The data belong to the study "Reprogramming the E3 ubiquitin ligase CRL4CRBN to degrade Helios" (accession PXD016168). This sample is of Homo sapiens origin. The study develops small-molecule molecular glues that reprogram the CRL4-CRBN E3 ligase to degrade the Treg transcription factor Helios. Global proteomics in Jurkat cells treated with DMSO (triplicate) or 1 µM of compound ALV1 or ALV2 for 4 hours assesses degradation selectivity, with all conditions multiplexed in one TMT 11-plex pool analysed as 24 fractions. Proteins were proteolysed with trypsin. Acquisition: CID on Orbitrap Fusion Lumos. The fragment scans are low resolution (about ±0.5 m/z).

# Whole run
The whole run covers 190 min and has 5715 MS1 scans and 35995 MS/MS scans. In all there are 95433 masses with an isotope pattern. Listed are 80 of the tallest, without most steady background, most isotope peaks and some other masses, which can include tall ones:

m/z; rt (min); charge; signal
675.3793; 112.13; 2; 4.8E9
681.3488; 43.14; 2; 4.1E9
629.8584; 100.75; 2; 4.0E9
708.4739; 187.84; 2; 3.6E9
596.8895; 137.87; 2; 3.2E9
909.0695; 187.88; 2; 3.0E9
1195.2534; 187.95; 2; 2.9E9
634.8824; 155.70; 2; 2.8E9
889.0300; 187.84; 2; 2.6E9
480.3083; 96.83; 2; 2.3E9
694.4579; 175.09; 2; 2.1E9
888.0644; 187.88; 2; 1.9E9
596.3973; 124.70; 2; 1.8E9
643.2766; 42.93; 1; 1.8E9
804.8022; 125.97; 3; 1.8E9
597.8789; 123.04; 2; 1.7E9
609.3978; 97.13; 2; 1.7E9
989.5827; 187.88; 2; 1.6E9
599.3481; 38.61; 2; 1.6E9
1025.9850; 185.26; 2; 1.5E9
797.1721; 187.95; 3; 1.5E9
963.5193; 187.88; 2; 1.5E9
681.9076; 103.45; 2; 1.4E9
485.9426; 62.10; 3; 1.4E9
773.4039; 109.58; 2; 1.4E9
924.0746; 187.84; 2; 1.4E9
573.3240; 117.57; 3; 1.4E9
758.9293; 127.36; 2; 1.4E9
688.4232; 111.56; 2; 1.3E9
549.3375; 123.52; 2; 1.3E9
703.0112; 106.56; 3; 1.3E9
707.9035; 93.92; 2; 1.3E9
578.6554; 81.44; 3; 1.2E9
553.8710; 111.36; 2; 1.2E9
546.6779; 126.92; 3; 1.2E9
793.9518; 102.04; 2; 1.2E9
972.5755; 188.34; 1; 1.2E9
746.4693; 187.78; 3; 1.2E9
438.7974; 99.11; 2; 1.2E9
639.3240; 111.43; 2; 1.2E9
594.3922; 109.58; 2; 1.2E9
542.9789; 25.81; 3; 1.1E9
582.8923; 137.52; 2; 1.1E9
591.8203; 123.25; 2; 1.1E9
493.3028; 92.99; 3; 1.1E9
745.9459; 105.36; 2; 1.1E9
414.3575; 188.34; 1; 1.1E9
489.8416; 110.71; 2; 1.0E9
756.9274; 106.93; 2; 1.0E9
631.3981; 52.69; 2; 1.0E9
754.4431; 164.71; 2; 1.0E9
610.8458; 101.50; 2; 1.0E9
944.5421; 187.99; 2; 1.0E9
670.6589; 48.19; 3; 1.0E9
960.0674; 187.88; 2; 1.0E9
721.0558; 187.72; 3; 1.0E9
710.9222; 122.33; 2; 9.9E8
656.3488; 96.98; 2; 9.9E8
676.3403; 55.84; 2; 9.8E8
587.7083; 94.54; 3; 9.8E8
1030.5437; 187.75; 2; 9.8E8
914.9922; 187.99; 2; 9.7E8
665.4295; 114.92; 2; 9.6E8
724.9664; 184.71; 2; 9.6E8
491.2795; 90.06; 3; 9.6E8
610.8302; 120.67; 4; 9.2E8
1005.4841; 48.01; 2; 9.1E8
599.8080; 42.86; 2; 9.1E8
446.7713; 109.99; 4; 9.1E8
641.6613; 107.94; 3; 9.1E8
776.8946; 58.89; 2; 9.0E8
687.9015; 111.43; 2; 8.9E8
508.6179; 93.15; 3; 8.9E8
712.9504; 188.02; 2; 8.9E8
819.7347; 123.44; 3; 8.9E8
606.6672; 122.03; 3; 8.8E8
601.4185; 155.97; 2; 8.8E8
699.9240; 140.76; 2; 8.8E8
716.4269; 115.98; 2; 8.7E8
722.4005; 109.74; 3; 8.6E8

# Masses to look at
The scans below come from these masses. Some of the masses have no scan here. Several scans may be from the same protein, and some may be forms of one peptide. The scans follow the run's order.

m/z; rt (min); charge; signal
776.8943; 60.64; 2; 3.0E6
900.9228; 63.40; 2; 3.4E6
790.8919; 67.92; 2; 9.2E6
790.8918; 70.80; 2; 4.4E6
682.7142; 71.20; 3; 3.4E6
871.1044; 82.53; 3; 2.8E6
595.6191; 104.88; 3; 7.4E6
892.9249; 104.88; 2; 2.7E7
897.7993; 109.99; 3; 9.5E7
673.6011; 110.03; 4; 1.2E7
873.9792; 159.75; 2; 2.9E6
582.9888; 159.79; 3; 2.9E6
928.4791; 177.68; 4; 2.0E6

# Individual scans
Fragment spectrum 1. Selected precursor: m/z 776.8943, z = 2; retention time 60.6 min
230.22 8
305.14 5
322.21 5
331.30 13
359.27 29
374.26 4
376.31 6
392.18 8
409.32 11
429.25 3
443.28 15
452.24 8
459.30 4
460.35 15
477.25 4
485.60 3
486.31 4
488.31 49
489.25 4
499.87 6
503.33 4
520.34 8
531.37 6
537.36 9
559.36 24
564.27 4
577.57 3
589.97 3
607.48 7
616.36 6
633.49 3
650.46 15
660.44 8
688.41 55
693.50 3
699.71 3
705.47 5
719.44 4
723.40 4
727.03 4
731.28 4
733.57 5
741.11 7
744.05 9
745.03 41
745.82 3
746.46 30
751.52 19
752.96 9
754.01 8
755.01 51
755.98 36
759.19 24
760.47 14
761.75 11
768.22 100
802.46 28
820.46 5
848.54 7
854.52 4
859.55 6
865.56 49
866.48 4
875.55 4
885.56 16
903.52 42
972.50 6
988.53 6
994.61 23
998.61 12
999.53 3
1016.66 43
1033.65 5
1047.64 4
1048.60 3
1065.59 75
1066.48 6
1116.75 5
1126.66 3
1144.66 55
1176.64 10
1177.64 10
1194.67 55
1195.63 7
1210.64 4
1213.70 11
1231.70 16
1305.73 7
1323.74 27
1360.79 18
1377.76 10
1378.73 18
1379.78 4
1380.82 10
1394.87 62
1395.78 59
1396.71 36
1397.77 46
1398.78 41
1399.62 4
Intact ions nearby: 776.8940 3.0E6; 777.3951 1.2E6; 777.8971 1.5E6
Assigned peaks: 322.21 y2 +FR, 409.32 y3 +S, 537.36 y4 +Q, 650.46 y5 +L, 751.52 y6 +T, 376.31 y6++, 865.56 y7 +N, 994.61 y8 +E, 1065.59 y9 +A, 1194.67 y10 +E, 359.27 b1 +[TMT6plex]-E, 488.31 b2 +E, 559.36 b3 +A, 688.41 b4 +E, 802.46 b5 +N, 903.52 b6 +T, 1016.66 b7 +L, 1144.66 b8 +Q, 1231.70 b9 +S, 1378.73 b10 +F, 520.34 y4-NH3, 633.49 y5-NH3, 733.57 y6-H2O, 848.54 y7-NH3, 1047.64 y9-H2O, 1176.64 y10-H2O, 885.56 b6-H2O, 998.61 b7-H2O, 1126.66 b8-H2O, 1213.70 b9-H2O, 1360.79 b10-H2O, 331.30 a1, 460.35 a2, 531.37 a3, 660.44 a4, 875.55 a6, 768.22 prec-H2O++, 489.25 b2 isotope, 866.48 y7 isotope, 1066.48 y9 isotope, 1195.63 y10 isotope, 1379.78 b10 isotope
Match: [TMT6plex]-EEAENTLQSFR, 99%

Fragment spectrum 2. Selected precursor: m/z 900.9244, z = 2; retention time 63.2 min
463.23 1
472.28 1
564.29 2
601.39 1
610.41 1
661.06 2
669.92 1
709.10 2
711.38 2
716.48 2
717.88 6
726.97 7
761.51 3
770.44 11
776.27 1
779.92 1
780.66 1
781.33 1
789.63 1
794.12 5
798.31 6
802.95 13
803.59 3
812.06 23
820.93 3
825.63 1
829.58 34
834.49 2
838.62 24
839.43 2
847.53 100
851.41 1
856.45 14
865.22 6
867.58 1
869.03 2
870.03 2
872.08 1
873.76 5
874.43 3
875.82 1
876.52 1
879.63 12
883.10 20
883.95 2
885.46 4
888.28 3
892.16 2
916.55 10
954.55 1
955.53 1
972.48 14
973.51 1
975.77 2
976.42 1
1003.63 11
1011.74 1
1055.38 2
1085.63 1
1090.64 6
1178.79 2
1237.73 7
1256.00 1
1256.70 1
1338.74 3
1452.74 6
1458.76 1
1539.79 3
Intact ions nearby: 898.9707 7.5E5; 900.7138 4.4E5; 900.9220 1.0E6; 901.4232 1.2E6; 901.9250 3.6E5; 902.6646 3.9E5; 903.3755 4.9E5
Assigned peaks: 564.29 y6, 798.31 y8 +SM[Oxidation], 885.46 y9 +S, 972.48 y10 +S, 716.48 b4, 829.58 b5 +I, 916.55 b6 +S, 1003.63 b7 +S, 1090.64 b8 +S, 1237.73 b9 +M[Oxidation], 1338.74 b10 +T, 1452.74 b11 +N, 1539.79 b12 +S, 892.16 prec-H2O++, 973.51 y10 isotope
Match: [TMT6plex]-LEEDISSSM[Oxidation]TNSTAA, 99%

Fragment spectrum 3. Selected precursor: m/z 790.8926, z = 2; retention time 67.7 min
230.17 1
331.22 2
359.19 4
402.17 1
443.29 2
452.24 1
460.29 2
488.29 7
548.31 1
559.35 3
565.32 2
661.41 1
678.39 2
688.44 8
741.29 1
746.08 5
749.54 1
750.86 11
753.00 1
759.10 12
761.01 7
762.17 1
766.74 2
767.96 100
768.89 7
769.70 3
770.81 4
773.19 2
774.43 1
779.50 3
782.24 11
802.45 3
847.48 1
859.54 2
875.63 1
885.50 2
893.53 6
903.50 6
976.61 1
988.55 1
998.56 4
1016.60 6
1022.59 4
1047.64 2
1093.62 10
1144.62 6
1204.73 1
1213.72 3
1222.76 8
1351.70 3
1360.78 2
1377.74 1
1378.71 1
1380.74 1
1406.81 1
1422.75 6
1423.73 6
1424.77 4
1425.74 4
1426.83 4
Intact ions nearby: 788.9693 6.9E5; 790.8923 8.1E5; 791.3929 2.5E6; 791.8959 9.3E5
Compared with scan 1, the neutral mass is about 28.00 Da heavier. Shared peaks include scan 1's b1, b2, b3, b4, b5, b6, b7 and b8. Moved by the same mass: that scan's y4 to 565.32, y6 to 779.50, y7 to 893.53, y8 to 1022.59, y9 to 1093.62.
Assigned peaks: 565.32 y4, 779.50 y6 +TL, 893.53 y7 +N, 1022.59 y8 +E, 1093.62 y9 +A, 1222.76 y10 +E, 359.19 b1 +[TMT6plex]-E, 488.29 b2 +E, 559.35 b3 +A, 688.44 b4 +E, 802.45 b5 +N, 903.50 b6 +T, 1016.60 b7 +L, 1144.62 b8 +Q, 885.50 b6-H2O, 998.56 b7-H2O, 782.24 prec-H2O++
Match: [TMT6plex]-EEAENTLQS[Formyl]FR, 70%

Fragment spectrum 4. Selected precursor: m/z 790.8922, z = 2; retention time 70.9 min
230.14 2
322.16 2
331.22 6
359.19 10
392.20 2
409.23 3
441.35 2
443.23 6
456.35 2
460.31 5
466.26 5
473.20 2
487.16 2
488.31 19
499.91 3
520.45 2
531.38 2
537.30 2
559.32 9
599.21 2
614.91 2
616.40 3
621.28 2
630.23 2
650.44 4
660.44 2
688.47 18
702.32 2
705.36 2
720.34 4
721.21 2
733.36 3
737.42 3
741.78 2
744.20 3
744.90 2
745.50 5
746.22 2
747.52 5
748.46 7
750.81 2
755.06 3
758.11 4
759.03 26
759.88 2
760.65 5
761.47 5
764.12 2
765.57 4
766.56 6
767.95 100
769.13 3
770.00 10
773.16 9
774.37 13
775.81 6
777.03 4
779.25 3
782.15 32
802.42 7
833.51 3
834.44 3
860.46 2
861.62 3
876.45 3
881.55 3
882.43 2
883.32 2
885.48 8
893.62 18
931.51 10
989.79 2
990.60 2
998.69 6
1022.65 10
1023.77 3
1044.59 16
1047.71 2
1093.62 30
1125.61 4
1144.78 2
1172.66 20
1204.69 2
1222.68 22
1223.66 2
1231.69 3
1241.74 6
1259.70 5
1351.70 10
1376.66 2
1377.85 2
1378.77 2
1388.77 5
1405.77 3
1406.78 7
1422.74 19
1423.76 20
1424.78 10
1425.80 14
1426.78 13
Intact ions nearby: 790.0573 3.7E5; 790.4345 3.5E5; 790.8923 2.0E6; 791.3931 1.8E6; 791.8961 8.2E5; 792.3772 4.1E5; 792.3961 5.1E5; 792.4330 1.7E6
Relative to scan 1, the neutral mass is about 28.00 Da heavier. Recurring here: that scan's b1, b2, b3, b4, b5, y3, y4 and y5. Moved by the same mass: that scan's b6 to 931.51, b7 to 1044.59, b8 to 1172.66, b9 to 1259.70, b10 to 1406.78.
Assigned peaks: 409.23 y3 +SFR, 537.30 y4 +Q, 650.44 y5 +L, 893.62 y7 +NT[Formyl], 1022.65 y8 +E, 1093.62 y9 +A, 1222.68 y10 +E, 359.19 b1 +[TMT6plex]-E, 488.31 b2 +E, 559.32 b3 +A, 688.47 b4 +E, 802.42 b5 +N, 931.51 b6 +T[Formyl], 1044.59 b7 +L, 1172.66 b8 +Q, 1259.70 b9 +S, 1406.78 b10 +F, 1204.69 y10-H2O, 1241.74 b9-H2O, 1388.77 b10-H2O, 331.22 a1, 460.31 a2, 531.38 a3, 660.44 a4, 1231.69 a9, 1378.77 a10, 782.15 prec-H2O++, 1023.77 y8 isotope, 1223.66 y10 isotope
Match: [TMT6plex]-EEAENT[Formyl]LQSFR, 90%

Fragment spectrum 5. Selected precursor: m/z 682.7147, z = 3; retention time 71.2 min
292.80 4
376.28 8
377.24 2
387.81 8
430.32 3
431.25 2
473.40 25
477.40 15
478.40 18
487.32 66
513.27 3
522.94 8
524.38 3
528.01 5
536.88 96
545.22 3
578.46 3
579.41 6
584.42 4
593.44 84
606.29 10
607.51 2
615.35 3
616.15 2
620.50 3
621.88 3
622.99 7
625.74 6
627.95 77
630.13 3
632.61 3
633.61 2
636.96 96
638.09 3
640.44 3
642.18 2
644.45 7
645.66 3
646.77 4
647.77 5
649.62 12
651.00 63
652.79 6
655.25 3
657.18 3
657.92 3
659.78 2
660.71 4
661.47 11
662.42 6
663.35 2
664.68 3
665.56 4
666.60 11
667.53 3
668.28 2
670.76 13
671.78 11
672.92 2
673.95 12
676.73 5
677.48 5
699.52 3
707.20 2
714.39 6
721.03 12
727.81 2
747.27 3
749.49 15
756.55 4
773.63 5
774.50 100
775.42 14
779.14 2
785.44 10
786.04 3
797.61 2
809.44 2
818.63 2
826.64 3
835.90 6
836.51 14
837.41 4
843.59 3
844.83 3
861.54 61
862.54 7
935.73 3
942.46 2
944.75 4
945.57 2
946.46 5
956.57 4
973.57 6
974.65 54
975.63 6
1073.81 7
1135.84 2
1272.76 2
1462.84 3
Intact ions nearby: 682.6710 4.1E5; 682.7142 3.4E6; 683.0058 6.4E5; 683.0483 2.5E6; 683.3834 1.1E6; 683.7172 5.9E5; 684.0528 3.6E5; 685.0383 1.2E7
Assigned peaks: 376.28 y1 +K[TMT6plex], 477.40 y2 +T, 677.48 y4 +AE, 774.50 y5 +P, 387.81 y5++, 861.54 y6 +S, 974.65 y7 +L, 1073.81 y8 +V, 649.62 y10++ +SH, 620.50 b4, 749.49 b5 +E, 836.51 b6 +S, 973.57 b7 +H, 487.32 b7++, 536.88 b8++ +V, 593.44 b9++ +L, 1272.76 b10 +S, 636.96 b10++, 721.03 b12++ +PA, 785.44 b13++ +E, 756.55 y5-H2O, 478.40 b7-H2O++, 627.95 b10-H2O++, 606.29 y3 or y9++, 377.24 y1 isotope, 775.42 y5 isotope, 837.41 b6 isotope, 862.54 y6 isotope, 975.63 y7 isotope
Match: [TMT6plex]-AYGVESHVLSPAETK[TMT6plex], 99%

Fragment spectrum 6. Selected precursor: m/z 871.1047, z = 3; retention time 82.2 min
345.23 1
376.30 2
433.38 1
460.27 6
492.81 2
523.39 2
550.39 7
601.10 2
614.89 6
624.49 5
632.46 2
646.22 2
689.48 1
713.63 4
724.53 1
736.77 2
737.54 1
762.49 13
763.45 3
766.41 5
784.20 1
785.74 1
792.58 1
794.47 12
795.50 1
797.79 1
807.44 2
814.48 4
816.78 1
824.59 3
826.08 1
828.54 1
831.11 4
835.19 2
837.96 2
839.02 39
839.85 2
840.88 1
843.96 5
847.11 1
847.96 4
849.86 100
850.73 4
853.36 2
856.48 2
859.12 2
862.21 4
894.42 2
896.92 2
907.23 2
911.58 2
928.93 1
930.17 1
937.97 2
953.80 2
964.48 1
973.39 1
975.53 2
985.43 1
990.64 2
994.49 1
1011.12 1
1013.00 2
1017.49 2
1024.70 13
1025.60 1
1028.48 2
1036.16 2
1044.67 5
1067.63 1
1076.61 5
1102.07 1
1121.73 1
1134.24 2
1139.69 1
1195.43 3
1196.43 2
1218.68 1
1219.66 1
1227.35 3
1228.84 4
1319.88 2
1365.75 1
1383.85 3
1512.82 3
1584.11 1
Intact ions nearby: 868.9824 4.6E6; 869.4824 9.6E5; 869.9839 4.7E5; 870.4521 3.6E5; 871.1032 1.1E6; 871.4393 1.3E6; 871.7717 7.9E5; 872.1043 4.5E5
Assigned peaks: 376.30 y1 +K[TMT6plex], 523.39 y2 +F, 624.49 y3 +T, 824.59 y5 +SI, 1024.70 y7 +AE, 1383.85 y10 +PM[Oxidation]D, 1512.82 y11 +E, 814.48 y12++ +D, 1076.61 y17++, 460.27 b2 +[TMT6plex]-DD, 550.39 b8++, 614.89 b9++ +E, 794.47 b12++ +PM[Oxidation]D, 894.42 b14++ +AE, 1025.60 y7 isotope
Match: [TMT6plex]-DDATPVRDEPM[Oxidation]DAESITFK[TMT6plex], 99%

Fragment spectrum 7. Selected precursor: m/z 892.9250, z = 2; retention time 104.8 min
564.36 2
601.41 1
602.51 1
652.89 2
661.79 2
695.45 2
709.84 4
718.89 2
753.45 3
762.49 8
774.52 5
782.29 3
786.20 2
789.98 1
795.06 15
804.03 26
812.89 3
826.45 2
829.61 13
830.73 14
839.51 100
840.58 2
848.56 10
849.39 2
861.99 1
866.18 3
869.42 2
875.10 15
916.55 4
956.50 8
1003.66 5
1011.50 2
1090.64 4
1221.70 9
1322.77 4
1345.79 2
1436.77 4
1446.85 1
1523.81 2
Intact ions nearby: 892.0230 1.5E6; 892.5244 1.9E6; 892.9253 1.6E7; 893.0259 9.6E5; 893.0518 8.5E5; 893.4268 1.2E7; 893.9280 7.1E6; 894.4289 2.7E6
Relative to scan 2, the neutral mass is about 16.00 Da lighter. Shared peaks include scan 2's b5, b6, b7, b8 and y6. Moved by the same mass: that scan's b9 to 1221.70, b10 to 1322.77, b11 to 1436.77, b12 to 1523.81, y8 to 782.29.
Assigned peaks: 564.36 y6, 782.29 y8 +SM, 869.42 y9 +S, 956.50 y10 +S, 601.41 b3 +[TMT6plex]-LEE, 829.61 b5 +DI, 916.55 b6 +S, 1003.66 b7 +S, 1090.64 b8 +S, 1221.70 b9 +M, 1322.77 b10 +T, 1436.77 b11 +N, 1523.81 b12 +S
Match: [TMT6plex]-LEEDISSSMTNSTAA, 99%

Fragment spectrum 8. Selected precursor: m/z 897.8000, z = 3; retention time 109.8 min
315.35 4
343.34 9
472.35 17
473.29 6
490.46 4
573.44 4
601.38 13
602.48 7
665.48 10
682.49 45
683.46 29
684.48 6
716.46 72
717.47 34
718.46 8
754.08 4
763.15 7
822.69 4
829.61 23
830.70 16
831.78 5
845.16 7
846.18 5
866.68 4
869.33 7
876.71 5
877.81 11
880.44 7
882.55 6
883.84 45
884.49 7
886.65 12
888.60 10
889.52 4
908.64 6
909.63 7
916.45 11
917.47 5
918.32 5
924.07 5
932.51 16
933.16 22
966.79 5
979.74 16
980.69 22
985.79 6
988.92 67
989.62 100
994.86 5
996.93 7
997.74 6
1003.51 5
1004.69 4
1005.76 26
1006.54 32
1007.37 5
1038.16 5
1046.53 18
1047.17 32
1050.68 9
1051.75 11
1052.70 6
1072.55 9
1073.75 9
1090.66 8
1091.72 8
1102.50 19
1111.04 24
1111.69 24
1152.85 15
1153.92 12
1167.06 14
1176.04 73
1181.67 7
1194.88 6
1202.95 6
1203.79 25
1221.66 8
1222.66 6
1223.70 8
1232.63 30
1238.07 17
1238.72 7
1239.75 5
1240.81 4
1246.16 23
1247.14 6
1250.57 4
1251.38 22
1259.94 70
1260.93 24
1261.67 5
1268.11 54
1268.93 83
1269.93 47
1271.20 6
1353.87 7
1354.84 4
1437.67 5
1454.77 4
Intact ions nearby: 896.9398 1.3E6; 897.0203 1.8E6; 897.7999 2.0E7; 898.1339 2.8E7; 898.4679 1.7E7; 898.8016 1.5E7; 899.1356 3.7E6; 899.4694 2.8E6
Compared with scan 7, this peptide measures about 906.54 Da heavier. Recurring here: that scan's b3, b5, b6, b7, b8 and b9.
Assigned peaks: 682.49 y6, 845.16 y16++, 988.92 y19++ +ISS, 1046.53 y20++ +D, 1111.04 y21++ +E, 343.34 b1 +[TMT6plex]-L, 472.35 b2 +E, 601.38 b3 +E, 716.46 b4 +D, 829.61 b5 +I, 916.45 b6 +S, 1003.51 b7 +S, 1090.66 b8 +S, 1221.66 b9 +M, 883.84 b15++, 1005.76 b17++ +SR, 665.48 y6-NH3, 908.64 y8-NH3, 1050.68 y10-NH3, 1072.55 b8-H2O, 1203.79 b9-H2O, 315.35 a1, 573.44 a3, 888.60 y17++ or a6, 979.74 y19-H2O++ or y9-NH3, 473.29 b2 isotope, 717.47 b4 isotope, 917.47 b6 isotope, 1222.66 b9 isotope
Match: [TMT6plex]-LEEDISSSMTNSTAASRPPVTLR, 99%

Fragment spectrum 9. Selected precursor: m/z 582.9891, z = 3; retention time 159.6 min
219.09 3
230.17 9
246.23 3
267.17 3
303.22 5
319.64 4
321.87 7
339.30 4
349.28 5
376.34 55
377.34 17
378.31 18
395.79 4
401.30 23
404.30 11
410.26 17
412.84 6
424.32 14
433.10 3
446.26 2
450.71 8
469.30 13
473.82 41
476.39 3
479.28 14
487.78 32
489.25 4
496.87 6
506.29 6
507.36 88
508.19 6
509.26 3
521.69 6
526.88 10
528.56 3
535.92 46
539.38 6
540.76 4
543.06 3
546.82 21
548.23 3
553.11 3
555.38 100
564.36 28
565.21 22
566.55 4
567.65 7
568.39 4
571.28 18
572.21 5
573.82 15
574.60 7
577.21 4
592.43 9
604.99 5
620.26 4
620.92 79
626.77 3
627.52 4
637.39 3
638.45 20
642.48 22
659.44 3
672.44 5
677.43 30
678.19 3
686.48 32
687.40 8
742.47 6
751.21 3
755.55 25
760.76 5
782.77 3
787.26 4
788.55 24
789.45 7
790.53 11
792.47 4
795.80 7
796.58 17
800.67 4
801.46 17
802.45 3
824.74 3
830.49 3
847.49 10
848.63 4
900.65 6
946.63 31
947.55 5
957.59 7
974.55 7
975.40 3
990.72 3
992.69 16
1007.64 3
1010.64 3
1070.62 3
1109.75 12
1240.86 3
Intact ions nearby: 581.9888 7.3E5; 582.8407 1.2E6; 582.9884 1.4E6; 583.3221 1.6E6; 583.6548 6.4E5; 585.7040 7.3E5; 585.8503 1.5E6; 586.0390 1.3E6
Assigned peaks: 376.34 y1 +K[TMT6plex], 507.36 y2 +M, 638.45 y3 +M, 801.46 y4 +Y, 401.30 y4++, 900.65 y5 +V, 450.71 y5++, 637.39 b6, 847.49 b8 +PI, 424.32 b8++, 946.63 b9 +V, 473.82 b9++, 1109.75 b10 +Y, 555.38 b10++, 620.92 b11++ +M, 686.48 b12++ +M, 506.29 b5-NH3, 677.43 b12-H2O++, 377.34 y1 isotope, 508.19 y2 isotope, 802.45 y4 isotope, 848.63 b8 isotope, 947.55 b9 isotope
Match: TPVQPNPIVYMMK[TMT6plex], 99%

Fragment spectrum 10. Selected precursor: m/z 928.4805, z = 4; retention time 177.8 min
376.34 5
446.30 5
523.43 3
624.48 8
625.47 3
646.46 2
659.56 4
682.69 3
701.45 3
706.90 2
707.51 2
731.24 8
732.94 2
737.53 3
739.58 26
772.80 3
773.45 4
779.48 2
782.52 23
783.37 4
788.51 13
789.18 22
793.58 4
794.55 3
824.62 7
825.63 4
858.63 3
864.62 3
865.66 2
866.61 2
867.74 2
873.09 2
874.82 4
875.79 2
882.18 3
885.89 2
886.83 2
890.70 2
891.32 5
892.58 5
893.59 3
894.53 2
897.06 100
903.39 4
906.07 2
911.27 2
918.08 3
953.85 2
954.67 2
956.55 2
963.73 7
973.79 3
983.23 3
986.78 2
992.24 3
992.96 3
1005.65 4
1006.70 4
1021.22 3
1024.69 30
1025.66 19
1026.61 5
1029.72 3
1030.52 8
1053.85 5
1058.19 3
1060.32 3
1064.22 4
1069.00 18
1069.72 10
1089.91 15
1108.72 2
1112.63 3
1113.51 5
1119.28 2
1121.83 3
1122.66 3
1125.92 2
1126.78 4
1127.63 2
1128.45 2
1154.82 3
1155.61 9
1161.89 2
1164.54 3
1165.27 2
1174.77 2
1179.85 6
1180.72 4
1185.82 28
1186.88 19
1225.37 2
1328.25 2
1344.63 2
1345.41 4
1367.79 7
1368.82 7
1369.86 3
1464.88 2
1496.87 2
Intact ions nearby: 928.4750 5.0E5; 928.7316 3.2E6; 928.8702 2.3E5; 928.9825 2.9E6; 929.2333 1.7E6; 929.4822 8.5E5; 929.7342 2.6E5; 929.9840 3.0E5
Against scan 6, this peptide measures about 1099.60 Da heavier. The peaks in common include scan 6's y1, y2, y3, y5 and y7.
Assigned peaks: 376.34 y1 +K[TMT6plex], 523.43 y2 +F, 624.48 y3 +T, 737.53 y4 +I, 824.62 y5 +S, 1024.69 y7 +AE, 1367.79 y10 +PMD, 1496.87 y11 +E, 1069.00 y17++, 446.30 b2 +[TMT6plex]-TD, 646.46 b4 +SL, 793.58 b5 +F, 892.58 b6 +V, 1005.65 b7 +L, 788.51 b12++, 782.52 b19+++, 625.47 y3 isotope, 825.63 y5 isotope, 893.59 b6 isotope, 1025.66 y7 isotope, 1368.82 y10 isotope
Match: [TMT6plex]-TDSLFVLPSRDDATPVRDEPMDAESITFK[TMT6plex], 99%

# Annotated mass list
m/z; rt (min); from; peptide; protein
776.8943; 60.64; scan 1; [TMT6plex]-EEAENTLQSFR; VIM
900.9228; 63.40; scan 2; [TMT6plex]-LEEDISSSM[Oxidation]TNSTAA; PCBP2
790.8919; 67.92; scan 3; [TMT6plex]-EEAENTLQS[Formyl]FR (uncertain); VIM, if the peptide is right
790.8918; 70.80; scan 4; [TMT6plex]-EEAENT[Formyl]LQSFR; VIM
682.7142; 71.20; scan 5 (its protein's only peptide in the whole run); [TMT6plex]-AYGVESHVLSPAETK[TMT6plex]; SARDH (rests on one peptide)
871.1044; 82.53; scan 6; [TMT6plex]-DDATPVRDEPM[Oxidation]DAESITFK[TMT6plex]; RBBP6
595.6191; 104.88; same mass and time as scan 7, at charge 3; [TMT6plex]-LEEDISSSMTNSTAA; PCBP2
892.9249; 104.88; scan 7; [TMT6plex]-LEEDISSSMTNSTAA; PCBP2
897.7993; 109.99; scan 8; [TMT6plex]-LEEDISSSMTNSTAASRPPVTLR; PCBP2
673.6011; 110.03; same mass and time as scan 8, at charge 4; [TMT6plex]-LEEDISSSMTNSTAASRPPVTLR; PCBP2
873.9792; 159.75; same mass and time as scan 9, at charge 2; TPVQPNPIVYMMK[TMT6plex]; NDUFB10
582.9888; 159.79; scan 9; TPVQPNPIVYMMK[TMT6plex]; NDUFB10
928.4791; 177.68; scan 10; [TMT6plex]-TDSLFVLPSRDDATPVRDEPMDAESITFK[TMT6plex]; RBBP6

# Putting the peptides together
- Scans 2, 7 and 8: 2 peptides of Poly(rC)-binding protein 2 (PCBP2, Q15366). These scans cover residues 79-101 of its 365 residues.
- Scans 6 and 10: 2 peptides of E3 ubiquitin-protein ligase RBBP6 (RBBP6, Q7Z6E9). These scans cover residues 971-999 of its 1792 residues.